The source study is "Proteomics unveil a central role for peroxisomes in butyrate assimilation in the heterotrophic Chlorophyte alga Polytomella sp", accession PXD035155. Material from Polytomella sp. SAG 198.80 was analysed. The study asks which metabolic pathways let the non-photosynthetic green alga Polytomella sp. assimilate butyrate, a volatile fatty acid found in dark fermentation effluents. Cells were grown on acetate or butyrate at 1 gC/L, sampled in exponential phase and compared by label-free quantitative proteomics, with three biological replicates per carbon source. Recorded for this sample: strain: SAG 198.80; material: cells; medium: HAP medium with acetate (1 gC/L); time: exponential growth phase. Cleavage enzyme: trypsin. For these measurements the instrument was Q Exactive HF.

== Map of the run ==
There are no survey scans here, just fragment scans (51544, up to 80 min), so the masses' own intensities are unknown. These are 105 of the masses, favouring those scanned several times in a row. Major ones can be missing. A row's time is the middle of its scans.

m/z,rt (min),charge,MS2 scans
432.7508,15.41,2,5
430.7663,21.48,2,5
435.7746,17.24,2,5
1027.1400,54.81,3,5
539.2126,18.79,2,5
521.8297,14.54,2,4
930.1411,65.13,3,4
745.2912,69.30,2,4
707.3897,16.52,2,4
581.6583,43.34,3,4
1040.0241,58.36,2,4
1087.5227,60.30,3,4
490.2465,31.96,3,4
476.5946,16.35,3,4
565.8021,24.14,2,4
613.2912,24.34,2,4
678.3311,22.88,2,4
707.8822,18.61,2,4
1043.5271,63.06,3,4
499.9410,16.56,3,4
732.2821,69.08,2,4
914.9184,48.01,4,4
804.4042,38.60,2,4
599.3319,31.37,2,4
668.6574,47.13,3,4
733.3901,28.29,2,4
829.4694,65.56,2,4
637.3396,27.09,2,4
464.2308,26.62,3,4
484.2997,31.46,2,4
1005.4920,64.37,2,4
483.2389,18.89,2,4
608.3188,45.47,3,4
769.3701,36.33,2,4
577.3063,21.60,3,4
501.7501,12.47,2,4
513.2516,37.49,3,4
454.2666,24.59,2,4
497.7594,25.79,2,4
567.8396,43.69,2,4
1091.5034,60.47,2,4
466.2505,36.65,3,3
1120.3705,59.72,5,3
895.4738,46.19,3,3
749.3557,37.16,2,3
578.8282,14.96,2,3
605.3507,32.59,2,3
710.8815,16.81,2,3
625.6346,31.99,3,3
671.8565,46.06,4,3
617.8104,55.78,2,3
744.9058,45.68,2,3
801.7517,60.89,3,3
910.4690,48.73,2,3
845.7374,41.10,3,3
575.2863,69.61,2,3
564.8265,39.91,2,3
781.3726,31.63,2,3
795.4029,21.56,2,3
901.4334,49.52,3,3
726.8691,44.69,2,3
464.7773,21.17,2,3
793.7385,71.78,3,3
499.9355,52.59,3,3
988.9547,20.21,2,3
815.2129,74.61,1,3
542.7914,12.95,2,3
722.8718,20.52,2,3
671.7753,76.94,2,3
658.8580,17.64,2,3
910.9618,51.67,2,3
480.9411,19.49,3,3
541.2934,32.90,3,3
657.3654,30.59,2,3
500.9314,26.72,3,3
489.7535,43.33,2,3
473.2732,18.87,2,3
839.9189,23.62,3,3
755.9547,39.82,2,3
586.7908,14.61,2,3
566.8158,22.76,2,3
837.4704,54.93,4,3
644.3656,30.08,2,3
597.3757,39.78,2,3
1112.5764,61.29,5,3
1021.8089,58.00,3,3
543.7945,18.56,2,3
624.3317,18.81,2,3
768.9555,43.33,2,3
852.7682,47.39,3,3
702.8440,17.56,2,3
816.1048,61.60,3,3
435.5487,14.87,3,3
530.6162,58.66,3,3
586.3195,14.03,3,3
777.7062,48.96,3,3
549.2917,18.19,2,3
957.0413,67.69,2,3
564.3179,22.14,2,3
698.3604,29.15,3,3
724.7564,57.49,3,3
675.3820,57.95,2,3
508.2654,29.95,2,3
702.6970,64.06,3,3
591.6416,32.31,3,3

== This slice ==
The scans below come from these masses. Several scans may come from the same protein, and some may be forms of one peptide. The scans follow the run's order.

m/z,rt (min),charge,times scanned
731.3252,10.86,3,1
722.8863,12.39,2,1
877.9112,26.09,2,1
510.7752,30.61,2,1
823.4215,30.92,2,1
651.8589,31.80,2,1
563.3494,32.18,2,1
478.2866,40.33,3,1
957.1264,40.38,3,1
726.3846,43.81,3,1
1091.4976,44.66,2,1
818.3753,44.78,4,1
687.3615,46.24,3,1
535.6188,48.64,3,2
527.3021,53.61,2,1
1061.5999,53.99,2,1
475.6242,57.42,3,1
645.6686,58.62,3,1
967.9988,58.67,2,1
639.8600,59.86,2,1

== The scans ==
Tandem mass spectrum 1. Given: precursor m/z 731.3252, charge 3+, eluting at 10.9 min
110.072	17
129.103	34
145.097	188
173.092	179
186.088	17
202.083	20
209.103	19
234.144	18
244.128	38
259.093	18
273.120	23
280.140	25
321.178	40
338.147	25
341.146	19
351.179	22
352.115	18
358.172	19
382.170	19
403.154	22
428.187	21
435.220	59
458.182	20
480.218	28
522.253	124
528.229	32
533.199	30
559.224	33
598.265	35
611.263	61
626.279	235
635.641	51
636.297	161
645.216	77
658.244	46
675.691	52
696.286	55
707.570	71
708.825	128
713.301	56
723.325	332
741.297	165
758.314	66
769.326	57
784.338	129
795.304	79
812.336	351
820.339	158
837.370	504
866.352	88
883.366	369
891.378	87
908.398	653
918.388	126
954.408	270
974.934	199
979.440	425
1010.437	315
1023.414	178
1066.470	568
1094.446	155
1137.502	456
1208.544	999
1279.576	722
Likeliest peptide: TAANSMEAHAAASAANSNSNSSK
Confidence in the match: almost certain, 99%
From: DNA polymerase phi subunit (PPAR00522_LOCUS9923, A0A7S0UW32, Polytomella parva)
Assigned peaks: 110.072 is H immonium; 129.103 is y1-18; 145.097 is a2; 173.092 is b2; 186.088 is internal-AN; 202.083 is internal-NS; 209.103 is internal-AH; 234.144 is y2; 244.128 is b3; 273.120 is internal-ANS; 280.140 is internal-AHA; 321.178 is y3; 338.147 is internal-EAH; 341.146 is b4-17; 351.179 is internal-AHAA; 358.172 is b4; 403.154 is internal-NSNS; 435.220 is y4; 522.253 is y5; 528.229 is b11^2+; 559.224 is b6-17; 598.265 is b13-18^2+; 636.297 is y6; 708.825 is y15^2+; 723.325 is y7; 758.314 is b8-18; 820.339 is y8-17; 837.370 is y8; 891.378 is y9-17; 908.398 is y9; 974.934 is y20^2+; 979.440 is y10; 1010.437 is y21^2+; 1023.414 is b22^2+; 1066.470 is y11; 1137.502 is y12; 1208.544 is y13; 1279.576 is y14

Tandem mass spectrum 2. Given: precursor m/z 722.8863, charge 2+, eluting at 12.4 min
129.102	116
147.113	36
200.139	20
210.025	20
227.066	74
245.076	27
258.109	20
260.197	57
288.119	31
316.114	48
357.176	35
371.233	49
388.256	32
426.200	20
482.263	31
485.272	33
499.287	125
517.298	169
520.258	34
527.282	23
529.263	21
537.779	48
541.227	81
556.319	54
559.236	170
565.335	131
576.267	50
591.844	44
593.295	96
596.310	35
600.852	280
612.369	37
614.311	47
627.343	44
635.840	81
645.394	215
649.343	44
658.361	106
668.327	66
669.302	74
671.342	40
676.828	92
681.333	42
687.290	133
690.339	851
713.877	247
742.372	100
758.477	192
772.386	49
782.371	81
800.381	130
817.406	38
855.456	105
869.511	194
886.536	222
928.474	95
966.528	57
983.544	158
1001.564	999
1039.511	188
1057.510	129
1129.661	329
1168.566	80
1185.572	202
Likeliest peptide: [Acetyl]-SDAKDQLKEQLK
Confidence in the match: almost certain, 99%
From: cytochrome-c oxidase (PPAR00522_LOCUS13761, A0A7S0V2N7, Polytomella parva)
Assigned peaks: 129.102 is y1-18; 147.113 is y1; 200.139 is internal-AK; 227.066 is b2-18; 245.076 is b2; 258.109 is internal-EQ; 260.197 is y2; 288.119 is a3; 316.114 is b3; 357.176 is internal-DQL; 371.233 is y3-17; 388.256 is y3; 426.200 is b4-18; 485.272 is internal-KDQL; 499.287 is y4-18; 517.298 is y4; 520.258 is b9-18^2+; 529.263 is b9^2+; 541.227 is b5-18; 559.236 is b5; 565.335 is y9^2+; 591.844 is y10-18^2+; 593.295 is b10^2+; 600.852 is y10^2+; 645.394 is y5; 658.361 is y11^2+; 687.290 is b6; 713.877 is p-18^2+; 758.477 is y6; 772.386 is a7; 782.371 is b7-18; 800.381 is b7; 869.511 is y7-17; 886.536 is y7; 928.474 is b8; 983.544 is y8-18; 1001.564 is y8; 1039.511 is b9-18; 1057.510 is b9; 1129.661 is y9; 1185.572 is b10

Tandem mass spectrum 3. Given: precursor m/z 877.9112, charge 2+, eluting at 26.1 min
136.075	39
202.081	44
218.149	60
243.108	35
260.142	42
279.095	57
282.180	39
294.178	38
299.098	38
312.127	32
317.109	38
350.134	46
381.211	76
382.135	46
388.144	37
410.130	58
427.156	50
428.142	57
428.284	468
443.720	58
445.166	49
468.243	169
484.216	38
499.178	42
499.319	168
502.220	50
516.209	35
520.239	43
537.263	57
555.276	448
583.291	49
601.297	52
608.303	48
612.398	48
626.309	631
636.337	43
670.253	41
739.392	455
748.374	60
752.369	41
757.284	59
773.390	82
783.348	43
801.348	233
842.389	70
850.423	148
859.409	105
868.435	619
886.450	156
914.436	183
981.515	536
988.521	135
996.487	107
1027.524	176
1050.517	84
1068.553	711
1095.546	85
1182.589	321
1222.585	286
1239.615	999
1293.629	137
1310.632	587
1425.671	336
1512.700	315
Likeliest peptide: GANSDAGNSLEIASSSFK
Confidence in the match: almost certain, 99%
From: DNA polymerase phi subunit (PPAR00522_LOCUS9923, A0A7S0UW32, Polytomella parva)
Assigned peaks: 202.081 is internal-NS; 243.108 is b3; 294.178 is y2; 299.098 is internal-NSD-18; 312.127 is b4-18; 317.109 is internal-NSD; 381.211 is y3; 388.144 is internal-ANSD; 427.156 is b5-18; 428.142 is b5-17; 445.166 is b5; 468.243 is y4; 499.178 is b6-17; 516.209 is b6; 537.263 is y5-18; 555.276 is y5; 583.291 is y11-17^2+; 608.303 is y6-18; 626.309 is y6; 739.392 is y7; 757.284 is b9-17; 850.423 is y8-18; 868.435 is y8; 981.515 is y9; 1068.553 is y10; 1182.589 is y11; 1222.585 is y12-17; 1239.615 is y12; 1293.629 is y13-17; 1310.632 is y13; 1425.671 is y14; 1512.700 is y15

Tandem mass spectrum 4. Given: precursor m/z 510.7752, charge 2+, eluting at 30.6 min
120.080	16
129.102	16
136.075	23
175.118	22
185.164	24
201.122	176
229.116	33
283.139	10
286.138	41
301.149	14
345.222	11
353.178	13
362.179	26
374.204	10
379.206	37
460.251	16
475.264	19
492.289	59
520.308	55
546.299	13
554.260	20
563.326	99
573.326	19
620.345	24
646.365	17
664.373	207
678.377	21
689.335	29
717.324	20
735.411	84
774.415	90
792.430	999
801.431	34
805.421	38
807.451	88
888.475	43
Likeliest peptide: DIGATALGFR
Confidence in the match: almost certain, 99%
From: Uncharacterized protein (PPAR00522_LOCUS6147, A0A7S0YGV5, Polytomella parva)
Assigned peaks: 120.080 is F immonium; 175.118 is y1; 201.122 is a2; 229.116 is b2; 286.138 is b3; 301.149 is internal-GATA; 362.179 is y3-17; 379.206 is y3; 475.264 is y4-17; 492.289 is y4; 546.299 is y5-17; 563.326 is y5; 646.365 is y6-18; 664.373 is y6; 735.411 is y7; 774.415 is y8-18; 792.430 is y8

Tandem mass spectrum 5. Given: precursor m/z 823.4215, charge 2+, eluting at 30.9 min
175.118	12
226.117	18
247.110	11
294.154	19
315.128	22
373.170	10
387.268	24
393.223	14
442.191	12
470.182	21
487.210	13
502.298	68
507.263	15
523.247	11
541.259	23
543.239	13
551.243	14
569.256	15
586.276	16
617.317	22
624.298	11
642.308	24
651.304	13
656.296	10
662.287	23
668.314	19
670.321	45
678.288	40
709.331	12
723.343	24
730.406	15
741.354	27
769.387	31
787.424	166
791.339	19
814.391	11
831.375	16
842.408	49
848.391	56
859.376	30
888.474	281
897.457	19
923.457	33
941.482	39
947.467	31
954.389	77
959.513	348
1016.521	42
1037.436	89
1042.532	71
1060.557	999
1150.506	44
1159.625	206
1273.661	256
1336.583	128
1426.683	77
Likeliest peptide: ATAENVTATGLDDIVR
Confidence in the match: almost certain, 99%
From: DNA polymerase phi subunit (PPAR00522_LOCUS9923, A0A7S0UW32, Polytomella parva)
Assigned peaks: 175.118 is y1; 226.117 is b3-18; 315.128 is internal-AEN; 373.170 is b4; 387.268 is y3; 470.182 is b5-17; 487.210 is b5; 502.298 is y4; 569.256 is b6-17; 586.276 is b6; 617.317 is y5; 730.406 is y6; 787.424 is y7; 888.474 is y8; 959.513 is y9; 1042.532 is y10-18; 1060.557 is y10; 1159.625 is y11; 1273.661 is y12
Likely interfering peptide: VGHVNYATVPSIC[Carbamidomethyl]YTHPEVAM[Oxidation]VGLSEDEAK, charge 4, m/z 823.14; its peaks: 294.154 is b3; 393.223 is b4; 507.263 is b5; 678.288 is y6; 842.408 is b8; 848.391 is y8; 941.482 is b9; 947.467 is y9

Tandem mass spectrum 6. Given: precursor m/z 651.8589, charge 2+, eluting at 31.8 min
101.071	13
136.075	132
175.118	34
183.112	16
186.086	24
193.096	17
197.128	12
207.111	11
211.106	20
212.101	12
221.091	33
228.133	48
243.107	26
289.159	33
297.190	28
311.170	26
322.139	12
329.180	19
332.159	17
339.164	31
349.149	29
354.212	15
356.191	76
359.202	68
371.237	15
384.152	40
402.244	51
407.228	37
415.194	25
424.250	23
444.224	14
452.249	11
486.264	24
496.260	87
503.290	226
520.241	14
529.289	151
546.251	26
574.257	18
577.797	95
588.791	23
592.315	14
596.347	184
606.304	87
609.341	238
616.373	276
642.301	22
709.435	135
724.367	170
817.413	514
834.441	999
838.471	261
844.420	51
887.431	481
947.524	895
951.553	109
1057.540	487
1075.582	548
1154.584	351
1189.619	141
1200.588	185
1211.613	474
Likeliest peptide: LNQIW[Dioxidation]LTINR
Confidence in the match: highly likely, 90%
From: cytochrome-c oxidase (PPAR00522_LOCUS13761, A0A7S0V2N7, Polytomella parva)
Assigned peaks: 101.071 is Q immonium; 175.118 is y1; 211.106 is b2-17; 228.133 is b2; 243.107 is internal-NQ; 289.159 is y2; 311.170 is internal-TIN-18; 329.180 is internal-TIN; 332.159 is internal-IW[Dioxidation]; 339.164 is b3-17; 356.191 is b3; 402.244 is y3; 452.249 is b4-17; 486.264 is y4-17; 503.290 is y4; 529.289 is y8-18^2+; 574.257 is internal-NQIW[Dioxidation]; 616.373 is y5; 817.413 is y6-17; 834.441 is y6; 947.524 is y7; 1075.582 is y8; 1189.619 is y9

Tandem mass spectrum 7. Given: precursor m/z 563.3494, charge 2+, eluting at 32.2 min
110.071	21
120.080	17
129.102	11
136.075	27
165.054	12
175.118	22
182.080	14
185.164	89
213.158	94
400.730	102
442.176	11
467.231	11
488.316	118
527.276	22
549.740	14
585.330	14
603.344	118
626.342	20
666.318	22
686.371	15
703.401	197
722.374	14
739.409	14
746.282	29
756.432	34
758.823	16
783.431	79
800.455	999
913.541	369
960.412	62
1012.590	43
Likeliest peptide: LVLPTNTLVR
Confidence in the match: almost certain, 99%
From: cytochrome-c oxidase (PPAR00522_LOCUS13761, A0A7S0V2N7, Polytomella parva)
Assigned peaks: 175.118 is y1; 185.164 is a2; 213.158 is b2; 400.730 is y7^2+; 488.316 is y4; 527.276 is internal-PTNTL; 585.330 is y5-17; 703.401 is y6; 783.431 is y7-17; 800.455 is y7; 913.541 is y8

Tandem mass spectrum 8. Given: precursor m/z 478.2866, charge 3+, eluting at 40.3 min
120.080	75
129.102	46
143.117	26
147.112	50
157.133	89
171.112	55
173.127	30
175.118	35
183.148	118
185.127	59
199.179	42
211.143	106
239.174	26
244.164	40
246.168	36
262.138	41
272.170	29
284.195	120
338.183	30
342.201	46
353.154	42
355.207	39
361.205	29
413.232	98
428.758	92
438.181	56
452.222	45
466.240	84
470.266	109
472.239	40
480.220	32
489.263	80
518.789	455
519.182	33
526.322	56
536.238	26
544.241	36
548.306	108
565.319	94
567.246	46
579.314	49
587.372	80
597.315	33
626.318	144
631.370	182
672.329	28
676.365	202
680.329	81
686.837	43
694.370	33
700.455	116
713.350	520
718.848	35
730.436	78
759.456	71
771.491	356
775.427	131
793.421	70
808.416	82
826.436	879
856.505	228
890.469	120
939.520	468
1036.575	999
Likeliest peptide: LGLIPLLSHQVDK
Confidence in the match: almost certain, 99%
From: Plastid-encoded RNA polymerase subunit alpha (PPAR00522_LOCUS1934, A0A7S0YE55, Polytomella parva)
Assigned peaks: 129.102 is y1-18; 143.117 is a2; 147.112 is y1; 171.112 is b2; 183.148 is internal-IP-28; 211.143 is internal-IP; 262.138 is y2; 284.195 is b3; 353.154 is internal-SHQ; 361.205 is y3; 452.222 is internal-SHQV; 466.240 is internal-LSHQ; 470.266 is y8^2+; 472.239 is y4-17; 480.220 is internal-HQVD; 489.263 is y4; 518.789 is y9^2+; 626.318 is y5; 713.350 is y6; 826.436 is y7; 939.520 is y8; 1036.575 is y9

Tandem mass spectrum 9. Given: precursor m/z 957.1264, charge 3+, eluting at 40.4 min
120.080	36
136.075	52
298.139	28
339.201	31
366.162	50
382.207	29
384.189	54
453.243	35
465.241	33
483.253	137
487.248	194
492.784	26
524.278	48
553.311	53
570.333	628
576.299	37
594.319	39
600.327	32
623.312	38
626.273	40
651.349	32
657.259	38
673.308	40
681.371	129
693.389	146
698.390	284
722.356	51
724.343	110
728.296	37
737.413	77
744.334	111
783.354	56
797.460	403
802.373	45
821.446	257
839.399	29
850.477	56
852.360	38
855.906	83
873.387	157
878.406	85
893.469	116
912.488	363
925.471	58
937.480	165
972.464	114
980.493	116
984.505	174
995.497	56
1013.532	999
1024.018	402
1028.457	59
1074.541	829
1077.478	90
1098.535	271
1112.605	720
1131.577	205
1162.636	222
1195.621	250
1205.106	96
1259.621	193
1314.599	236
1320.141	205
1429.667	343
Likeliest peptide: VPASQPIQYNFDSYM[Oxidation]VTDVQPGQLR
Confidence in the match: highly likely, 90%
From: cytochrome-c oxidase (PPAR00522_LOCUS13761, A0A7S0V2N7, Polytomella parva)
Assigned peaks: 120.080 is F immonium; 136.075 is Y immonium; 339.201 is internal-QPI; 382.207 is internal-VQPG; 465.241 is b5-18; 483.253 is b5; 553.311 is y5-17; 570.333 is y5; 594.319 is internal-PASQPI; 681.371 is y6-17; 693.389 is b7; 698.390 is y6; 797.460 is y7; 821.446 is b8; 912.488 is y8; 984.505 is b9; 1013.532 is y9; 1112.605 is y10; 1429.667 is b13-18
Likely interfering peptide: LSPAEVNDLVAEADPENK, charge 2, m/z 955.96; its peaks: 487.248 is y4; 673.308 is y6; 873.387 is y8; 972.464 is y9

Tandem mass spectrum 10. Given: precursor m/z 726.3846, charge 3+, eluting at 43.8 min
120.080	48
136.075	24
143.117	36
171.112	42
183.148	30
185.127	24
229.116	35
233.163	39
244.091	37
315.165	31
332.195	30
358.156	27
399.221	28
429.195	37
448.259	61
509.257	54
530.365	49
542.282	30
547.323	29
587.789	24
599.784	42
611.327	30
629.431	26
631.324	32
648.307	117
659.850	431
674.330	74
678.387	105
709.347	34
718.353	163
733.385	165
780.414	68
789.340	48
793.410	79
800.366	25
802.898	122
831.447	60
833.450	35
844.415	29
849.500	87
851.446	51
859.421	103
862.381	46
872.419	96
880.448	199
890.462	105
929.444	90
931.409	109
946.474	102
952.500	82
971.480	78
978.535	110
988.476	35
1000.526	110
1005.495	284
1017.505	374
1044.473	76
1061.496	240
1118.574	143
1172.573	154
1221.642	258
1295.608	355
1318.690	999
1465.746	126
Likeliest peptide: AVLDLEAFPGGEEGYVAALKK
Confidence in the match: highly likely, 90%
From: DNA polymerase phi subunit (PPAR00522_LOCUS9923, A0A7S0UW32, Polytomella parva)
Assigned peaks: 120.080 is F immonium; 136.075 is Y immonium; 143.117 is a2; 171.112 is b2; 244.091 is internal-GGE; 358.156 is internal-DLE; 399.221 is b4; 429.195 is internal-DLEA; 530.365 is y5; 611.327 is y12^2+; 629.431 is y6; 659.850 is y13^2+; 733.385 is y14^2+; 1221.642 is y12; 1318.690 is y13

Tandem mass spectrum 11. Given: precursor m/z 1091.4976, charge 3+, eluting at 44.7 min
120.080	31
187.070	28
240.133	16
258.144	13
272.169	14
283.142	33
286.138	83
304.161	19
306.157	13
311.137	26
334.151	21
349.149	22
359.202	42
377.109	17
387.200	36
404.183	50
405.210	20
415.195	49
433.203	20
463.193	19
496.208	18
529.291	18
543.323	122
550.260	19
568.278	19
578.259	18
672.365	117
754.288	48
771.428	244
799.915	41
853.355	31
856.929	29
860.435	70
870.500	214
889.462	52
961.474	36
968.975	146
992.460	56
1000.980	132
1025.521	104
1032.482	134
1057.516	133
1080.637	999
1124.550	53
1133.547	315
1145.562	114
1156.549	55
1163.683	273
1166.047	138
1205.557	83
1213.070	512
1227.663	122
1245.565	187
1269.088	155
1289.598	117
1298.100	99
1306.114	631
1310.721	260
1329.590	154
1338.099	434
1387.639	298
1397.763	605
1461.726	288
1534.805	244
Likeliest peptide: EGVFYGQC[Carbamidomethyl]SEIC[Carbamidomethyl]GANHSFM[Oxidation]PIVVEAISPR selected as M+2
Confidence in the match: almost certain, 98%
From: cytochrome-c oxidase (PPAR00522_LOCUS13761, A0A7S0V2N7, Polytomella parva)
Assigned peaks: 120.080 is F immonium; 187.070 is b2; 258.144 is a3; 272.169 is y2; 286.138 is b3; 304.161 is internal-GVF; 349.149 is internal-YGQ; 359.202 is y3; 377.109 is internal-C[Carbamidomethyl]SE; 405.210 is a4; 415.195 is b4-18; 433.203 is b4; 543.323 is y5; 578.259 is b5-18; 672.365 is y6; 771.428 is y7; 799.915 is y14^2+; 856.929 is y15^2+; 870.500 is y8; 968.975 is y18-64^2+; 992.460 is y18-17^2+; 1000.980 is y18^2+; 1025.521 is y19-64^2+; 1057.516 is y19^2+; 1080.637 is y10; 1156.549 is y21-18^2+; 1227.663 is y11; 1245.565 is y22^2+; 1306.114 is y24-64^2+; 1329.590 is y24-17^2+; 1338.099 is y24^2+; 1397.763 is y13-64

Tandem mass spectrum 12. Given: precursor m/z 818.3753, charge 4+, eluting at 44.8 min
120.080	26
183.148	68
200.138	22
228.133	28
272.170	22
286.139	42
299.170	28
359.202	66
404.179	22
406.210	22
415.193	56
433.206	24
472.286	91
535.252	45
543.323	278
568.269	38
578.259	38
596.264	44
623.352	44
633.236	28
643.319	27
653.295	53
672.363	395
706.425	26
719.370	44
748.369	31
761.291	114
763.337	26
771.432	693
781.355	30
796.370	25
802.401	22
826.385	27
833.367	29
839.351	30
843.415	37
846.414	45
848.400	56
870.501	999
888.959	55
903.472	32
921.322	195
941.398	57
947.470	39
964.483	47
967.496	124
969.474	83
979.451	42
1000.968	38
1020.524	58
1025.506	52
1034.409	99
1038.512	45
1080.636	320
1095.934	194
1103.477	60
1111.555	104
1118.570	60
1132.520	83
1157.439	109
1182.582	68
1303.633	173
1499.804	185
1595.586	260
Likeliest peptide: EGVFYGQC[Carbamidomethyl]SEIC[Carbamidomethyl]GANHSFM[Oxidation]PIVVEAISPR
Confidence in the match: almost certain, 99%
From: cytochrome-c oxidase (PPAR00522_LOCUS13761, A0A7S0V2N7, Polytomella parva)
Assigned peaks: 120.080 is F immonium; 228.133 is y4-17^2+; 272.170 is y2; 286.139 is b3; 359.202 is y3; 415.193 is b4-18; 433.206 is b4; 472.286 is y4; 543.323 is y5; 578.259 is b5-18; 596.264 is b5; 653.295 is b6; 672.363 is y6; 748.369 is y20^3+; 763.337 is b7-18; 771.432 is y7; 781.355 is b7; 870.501 is y8; 1080.636 is y10; 1095.934 is b19^2+; 1157.439 is b10

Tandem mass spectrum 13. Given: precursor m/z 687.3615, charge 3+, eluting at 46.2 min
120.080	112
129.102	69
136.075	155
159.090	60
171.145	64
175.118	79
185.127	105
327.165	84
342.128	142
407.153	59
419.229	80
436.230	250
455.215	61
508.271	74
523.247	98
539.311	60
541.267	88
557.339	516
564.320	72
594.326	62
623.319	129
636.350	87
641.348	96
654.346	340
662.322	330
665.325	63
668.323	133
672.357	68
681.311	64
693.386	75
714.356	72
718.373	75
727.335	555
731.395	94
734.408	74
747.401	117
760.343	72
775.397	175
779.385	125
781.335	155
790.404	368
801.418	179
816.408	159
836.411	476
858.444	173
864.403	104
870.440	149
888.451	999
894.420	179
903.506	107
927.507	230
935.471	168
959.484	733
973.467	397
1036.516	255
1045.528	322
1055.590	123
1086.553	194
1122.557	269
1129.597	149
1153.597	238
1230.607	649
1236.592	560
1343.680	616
Likeliest peptide: IATPQTVLNYASFLQEHK
Confidence in the match: almost certain, 99%
From: Pre-mRNA-splicing factor Syf1/CRNKL1-like C-terminal HAT-repeats domain-containing protein (PPAR00522_LOCUS18605, A0A7S0VD53, Polytomella parva)
Assigned peaks: 120.080 is F immonium; 129.102 is y1-18; 136.075 is Y immonium; 185.127 is b2; 327.165 is internal-TPQ; 539.311 is internal-PQTVL; 541.267 is y4; 594.326 is b6-18; 636.350 is y5-18; 654.346 is y5; 693.386 is b7-18; 775.397 is y13^2+; 801.418 is y6; 870.440 is y7-18; 888.451 is y7; 959.484 is y8; 1122.557 is y9; 1236.592 is y10

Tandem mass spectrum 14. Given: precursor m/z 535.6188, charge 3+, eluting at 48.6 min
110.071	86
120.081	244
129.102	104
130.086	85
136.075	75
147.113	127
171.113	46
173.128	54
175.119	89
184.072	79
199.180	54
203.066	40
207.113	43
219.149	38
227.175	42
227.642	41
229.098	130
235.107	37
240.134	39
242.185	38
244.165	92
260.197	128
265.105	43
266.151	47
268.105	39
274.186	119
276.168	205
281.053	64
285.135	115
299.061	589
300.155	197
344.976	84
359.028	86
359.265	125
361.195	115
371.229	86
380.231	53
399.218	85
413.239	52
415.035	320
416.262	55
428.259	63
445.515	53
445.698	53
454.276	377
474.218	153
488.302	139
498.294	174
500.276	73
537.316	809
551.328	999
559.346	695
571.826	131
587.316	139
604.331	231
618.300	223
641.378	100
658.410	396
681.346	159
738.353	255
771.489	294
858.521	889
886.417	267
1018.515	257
Likeliest peptide: NNSFFHSLVAEVIK
Confidence in the match: almost certain, 98%
From: Nrap protein domain-containing protein (PPAR00522_LOCUS18403, A0A7S0VDA6, Polytomella parva)
Assigned peaks: 110.071 is H immonium; 120.081 is F immonium; 129.102 is y1-18; 130.086 is y1-17; 147.113 is y1; 242.185 is y2-18; 260.197 is y2; 300.155 is internal-VAE; 359.265 is y3; 371.229 is internal-SLVA; 399.218 is internal-VAEV; 413.239 is internal-LVAE; 474.218 is b8^2+; 488.302 is y4; 498.294 is y9^2+; 559.346 is y5; 571.826 is y10^2+; 641.378 is y6-17; 658.410 is y6; 771.489 is y7; 858.521 is y8

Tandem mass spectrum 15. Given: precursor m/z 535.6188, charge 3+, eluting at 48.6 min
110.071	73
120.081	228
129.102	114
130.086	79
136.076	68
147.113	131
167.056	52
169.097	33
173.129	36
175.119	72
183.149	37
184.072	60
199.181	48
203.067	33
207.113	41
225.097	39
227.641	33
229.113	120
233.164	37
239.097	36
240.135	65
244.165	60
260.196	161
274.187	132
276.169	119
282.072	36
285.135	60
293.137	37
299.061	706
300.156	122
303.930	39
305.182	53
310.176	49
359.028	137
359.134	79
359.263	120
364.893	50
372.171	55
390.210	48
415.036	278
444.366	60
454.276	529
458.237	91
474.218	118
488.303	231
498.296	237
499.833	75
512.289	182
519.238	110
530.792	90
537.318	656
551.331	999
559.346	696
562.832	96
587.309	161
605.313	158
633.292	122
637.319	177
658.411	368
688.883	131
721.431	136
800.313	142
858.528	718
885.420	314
Same precursor as scan 14 and at about the same time. Recurring here: scan 14's y1, y2, y3, y4, y5, y6, y8 and y9^2+.
Likeliest peptide: NNSFFHSLVAEVIK
Confidence in the match: almost certain, 99%
From: Nrap protein domain-containing protein (PPAR00522_LOCUS18403, A0A7S0VDA6, Polytomella parva)
Assigned peaks: 110.071 is H immonium; 120.081 is F immonium; 129.102 is y1-18; 130.086 is y1-17; 147.113 is y1; 260.196 is y2; 300.156 is internal-VAE; 359.263 is y3; 474.218 is b8^2+; 488.303 is y4; 498.296 is y9^2+; 559.346 is y5; 562.832 is y10-18^2+; 658.411 is y6; 688.883 is y12^2+; 858.528 is y8

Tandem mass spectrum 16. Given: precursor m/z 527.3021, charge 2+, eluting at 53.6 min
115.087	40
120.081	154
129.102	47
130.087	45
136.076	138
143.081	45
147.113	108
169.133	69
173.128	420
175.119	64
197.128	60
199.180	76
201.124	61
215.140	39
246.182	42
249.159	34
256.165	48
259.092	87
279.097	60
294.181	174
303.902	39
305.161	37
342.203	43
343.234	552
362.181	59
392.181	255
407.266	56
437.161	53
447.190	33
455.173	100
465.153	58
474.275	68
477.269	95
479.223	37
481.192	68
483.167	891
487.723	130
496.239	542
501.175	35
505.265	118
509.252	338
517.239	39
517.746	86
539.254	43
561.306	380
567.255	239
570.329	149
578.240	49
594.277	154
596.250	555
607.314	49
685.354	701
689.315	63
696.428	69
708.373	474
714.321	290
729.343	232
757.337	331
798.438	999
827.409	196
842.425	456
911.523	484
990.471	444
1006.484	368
Likeliest peptide: AALLDYLFK
Confidence in the match: almost certain, 99%
From: DNA polymerase phi subunit (PPAR00522_LOCUS9923, A0A7S0UW32, Polytomella parva)
Assigned peaks: 115.087 is a2; 120.081 is F immonium; 129.102 is y1-18; 130.087 is y1-17; 136.076 is Y immonium; 143.081 is b2; 147.113 is y1; 256.165 is b3; 294.181 is y2; 342.203 is internal-LLD; 392.181 is internal-LDY; 407.266 is y3; 505.265 is internal-LLDY; 539.254 is internal-DYLF; 570.329 is y4; 685.354 is y5; 798.438 is y6; 911.523 is y7

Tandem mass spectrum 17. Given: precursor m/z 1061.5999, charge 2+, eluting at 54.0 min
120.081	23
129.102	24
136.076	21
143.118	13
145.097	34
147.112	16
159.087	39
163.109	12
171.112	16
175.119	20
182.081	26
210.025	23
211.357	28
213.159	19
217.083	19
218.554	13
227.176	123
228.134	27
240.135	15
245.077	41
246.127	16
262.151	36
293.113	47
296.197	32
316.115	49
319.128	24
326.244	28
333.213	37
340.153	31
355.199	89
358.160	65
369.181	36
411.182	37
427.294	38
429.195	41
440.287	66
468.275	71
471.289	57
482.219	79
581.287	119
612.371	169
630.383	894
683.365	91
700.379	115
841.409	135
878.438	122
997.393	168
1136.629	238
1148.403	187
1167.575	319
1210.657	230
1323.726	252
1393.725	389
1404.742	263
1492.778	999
Likeliest peptide: not identified

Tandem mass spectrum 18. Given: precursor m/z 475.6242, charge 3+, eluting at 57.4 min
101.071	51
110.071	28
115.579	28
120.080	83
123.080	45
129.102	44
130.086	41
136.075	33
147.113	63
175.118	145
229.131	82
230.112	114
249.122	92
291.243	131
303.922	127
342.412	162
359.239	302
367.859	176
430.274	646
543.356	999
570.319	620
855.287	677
Likeliest peptide: TQLNLAQLLAIAR
Confidence in the match: almost certain, 99%
From: DNA polymerase phi subunit (PPAR00522_LOCUS9923, A0A7S0UW32, Polytomella parva)
Assigned peaks: 101.071 is Q immonium; 175.118 is y1; 229.131 is y2-17; 230.112 is b2; 359.239 is y3; 430.274 is y4; 543.356 is y5; 570.319 is b5

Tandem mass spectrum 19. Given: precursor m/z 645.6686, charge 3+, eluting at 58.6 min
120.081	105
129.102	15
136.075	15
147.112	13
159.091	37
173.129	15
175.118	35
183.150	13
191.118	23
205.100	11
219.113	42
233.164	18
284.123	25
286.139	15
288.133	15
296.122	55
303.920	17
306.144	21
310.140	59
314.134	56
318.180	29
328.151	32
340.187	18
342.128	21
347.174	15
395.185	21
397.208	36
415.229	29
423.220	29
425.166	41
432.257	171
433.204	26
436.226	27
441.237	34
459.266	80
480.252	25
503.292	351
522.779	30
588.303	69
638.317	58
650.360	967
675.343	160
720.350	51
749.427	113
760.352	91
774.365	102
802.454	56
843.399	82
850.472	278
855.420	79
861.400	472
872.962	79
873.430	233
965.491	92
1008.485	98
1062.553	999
Likeliest peptide: FAVDPETLPDTVFASIGR
Confidence in the match: almost certain, 99%
From: Uncharacterized protein (PPAR00522_LOCUS6147, A0A7S0YGV5, Polytomella parva)
Assigned peaks: 120.081 is F immonium; 175.118 is y1; 191.118 is a2; 219.113 is b2; 286.139 is internal-AVD; 288.133 is internal-FAS-18; 296.122 is internal-PDT-18; 306.144 is internal-FAS; 310.140 is internal-PET-18; 314.134 is internal-PDT; 318.180 is b3; 328.151 is internal-PET; 342.128 is internal-DPE; 415.229 is y4-17; 432.257 is y4; 433.204 is b4; 503.292 is y5; 522.779 is y10-18^2+; 650.360 is y6; 749.427 is y7; 760.352 is b7; 850.472 is y8; 855.420 is b8-18; 873.430 is b8; 965.491 is y9; 1062.553 is y10
Likely interfering peptide: GPELLTMWFGESEANVR, charge 3, m/z 645.98; its peaks: 284.123 is b3; 397.208 is b4; 459.266 is y4; 675.343 is y6; 861.400 is y8

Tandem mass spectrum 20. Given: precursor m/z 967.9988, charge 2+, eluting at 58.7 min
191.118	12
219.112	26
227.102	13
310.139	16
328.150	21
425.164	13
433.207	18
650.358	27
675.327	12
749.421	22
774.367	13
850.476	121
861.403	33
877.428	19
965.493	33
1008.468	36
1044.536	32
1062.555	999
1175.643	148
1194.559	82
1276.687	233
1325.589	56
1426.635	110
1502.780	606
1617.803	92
The same neutral mass as scan 19, at another charge and at about the same time. Shared peaks include scan 19's b2, b4, y6, y7, y8, y9 and y10.
Likeliest peptide: FAVDPETLPDTVFASIGR
Confidence in the match: almost certain, 99%
From: Uncharacterized protein (PPAR00522_LOCUS6147, A0A7S0YGV5, Polytomella parva)
Assigned peaks: 191.118 is a2; 219.112 is b2; 227.102 is internal-PE; 310.139 is internal-PET-18; 328.150 is internal-PET; 433.207 is b4; 650.358 is y6; 749.421 is y7; 850.476 is y8; 965.493 is y9; 1044.536 is y10-18; 1062.555 is y10; 1175.643 is y11; 1276.687 is y12; 1502.780 is y14; 1617.803 is y15

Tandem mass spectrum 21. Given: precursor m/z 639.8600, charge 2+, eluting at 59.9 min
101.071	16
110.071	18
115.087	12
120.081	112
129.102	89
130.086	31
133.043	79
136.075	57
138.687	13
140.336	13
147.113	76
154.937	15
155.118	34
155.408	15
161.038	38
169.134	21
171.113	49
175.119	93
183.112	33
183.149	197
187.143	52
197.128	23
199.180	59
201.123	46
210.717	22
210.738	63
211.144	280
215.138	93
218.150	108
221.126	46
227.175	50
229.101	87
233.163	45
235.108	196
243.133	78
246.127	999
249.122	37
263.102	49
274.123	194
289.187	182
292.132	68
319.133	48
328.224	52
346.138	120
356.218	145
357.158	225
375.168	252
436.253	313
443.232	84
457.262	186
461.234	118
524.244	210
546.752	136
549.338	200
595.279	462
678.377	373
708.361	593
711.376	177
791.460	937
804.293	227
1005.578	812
Likeliest peptide: C[Carbamidomethyl]LTLLEIFAAK
Confidence in the match: almost certain, 99%
From: DNA polymerase phi subunit (PPAR00522_LOCUS9923, A0A7S0UW32, Polytomella parva)
Assigned peaks: 120.081 is F immonium; 129.102 is y1-18; 130.086 is y1-17; 133.043 is a1; 147.113 is y1; 187.143 is internal-LT-28; 197.128 is internal-LT-18; 199.180 is internal-LL-28; 201.123 is y2-17; 215.138 is internal-LT; 218.150 is y2; 227.175 is internal-LL; 243.133 is internal-LE; 246.127 is a2; 274.123 is b2; 289.187 is y3; 328.224 is internal-LTL; 356.218 is internal-LLE; 357.158 is b3-18; 375.168 is b3; 436.253 is y4; 457.262 is internal-TLLE; 549.338 is y5; 678.377 is y6; 791.460 is y7; 1005.578 is y9

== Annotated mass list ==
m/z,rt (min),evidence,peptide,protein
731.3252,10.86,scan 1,TAANSMEAHAAASAANSNSNSSK,DNA polymerase phi subunit (A0A7S0UW32)
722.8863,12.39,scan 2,[Acetyl]-SDAKDQLKEQLK,cytochrome-c oxidase (A0A7S0V2N7)
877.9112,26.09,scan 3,GANSDAGNSLEIASSSFK,DNA polymerase phi subunit (A0A7S0UW32)
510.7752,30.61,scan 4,DIGATALGFR,Uncharacterized protein (A0A7S0YGV5)
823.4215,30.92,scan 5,ATAENVTATGLDDIVR,DNA polymerase phi subunit (A0A7S0UW32)
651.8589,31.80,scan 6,LNQIW[Dioxidation]LTINR,cytochrome-c oxidase (A0A7S0V2N7)
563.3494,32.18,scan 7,LVLPTNTLVR,cytochrome-c oxidase (A0A7S0V2N7)
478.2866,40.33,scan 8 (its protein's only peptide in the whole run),LGLIPLLSHQVDK,Plastid-encoded RNA polymerase subunit alpha (A0A7S0YE55) (rests on one peptide)
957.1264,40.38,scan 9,VPASQPIQYNFDSYM[Oxidation]VTDVQPGQLR,cytochrome-c oxidase (A0A7S0V2N7)
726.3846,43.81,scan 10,AVLDLEAFPGGEEGYVAALKK,DNA polymerase phi subunit (A0A7S0UW32)
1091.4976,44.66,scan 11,EGVFYGQC[Carbamidomethyl]SEIC[Carbamidomethyl]GANHSFM[Oxidation]PIVVEAISPR selected as M+2,cytochrome-c oxidase (A0A7S0V2N7)
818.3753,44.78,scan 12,EGVFYGQC[Carbamidomethyl]SEIC[Carbamidomethyl]GANHSFM[Oxidation]PIVVEAISPR,cytochrome-c oxidase (A0A7S0V2N7)
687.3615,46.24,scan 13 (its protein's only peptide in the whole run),IATPQTVLNYASFLQEHK,Pre-mRNA-splicing factor Syf1/CRNKL1-like C-terminal HAT-repeats domain-containing protein (A0A7S0VD53) (rests on one peptide)
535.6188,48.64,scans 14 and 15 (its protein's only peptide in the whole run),NNSFFHSLVAEVIK,Nrap protein domain-containing protein (A0A7S0VDA6) (rests on one peptide)
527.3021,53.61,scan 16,AALLDYLFK,DNA polymerase phi subunit (A0A7S0UW32)
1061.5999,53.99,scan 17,not assigned,-
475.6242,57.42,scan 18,TQLNLAQLLAIAR,DNA polymerase phi subunit (A0A7S0UW32)
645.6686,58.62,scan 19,FAVDPETLPDTVFASIGR,Uncharacterized protein (A0A7S0YGV5)
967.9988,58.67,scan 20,FAVDPETLPDTVFASIGR,Uncharacterized protein (A0A7S0YGV5)
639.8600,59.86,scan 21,C[Carbamidomethyl]LTLLEIFAAK,DNA polymerase phi subunit (A0A7S0UW32)

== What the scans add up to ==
- Scans 1, 3, 5, 10, 16, 18 and 21: 7 peptides of DNA polymerase phi subunit (PPAR00522_LOCUS9923, A0A7S0UW32, Polytomella parva). These scans cover residues 191-206, 370-380, 405-427, 467-487, 514-540 and 543-555 of its 910 residues.
- Scans 2, 6, 7, 9, 11 and 12: 5 peptides of cytochrome-c oxidase (PPAR00522_LOCUS13761, A0A7S0V2N7, Polytomella parva). These scans cover residues 2-13, 34-58, 66-75 and 103-141 of its 153 residues.
- Scans 4, 19 and 20: 2 peptides of Uncharacterized protein (PPAR00522_LOCUS6147, A0A7S0YGV5, Polytomella parva). These scans cover residues 246-263 and 268-277 of its 317 residues.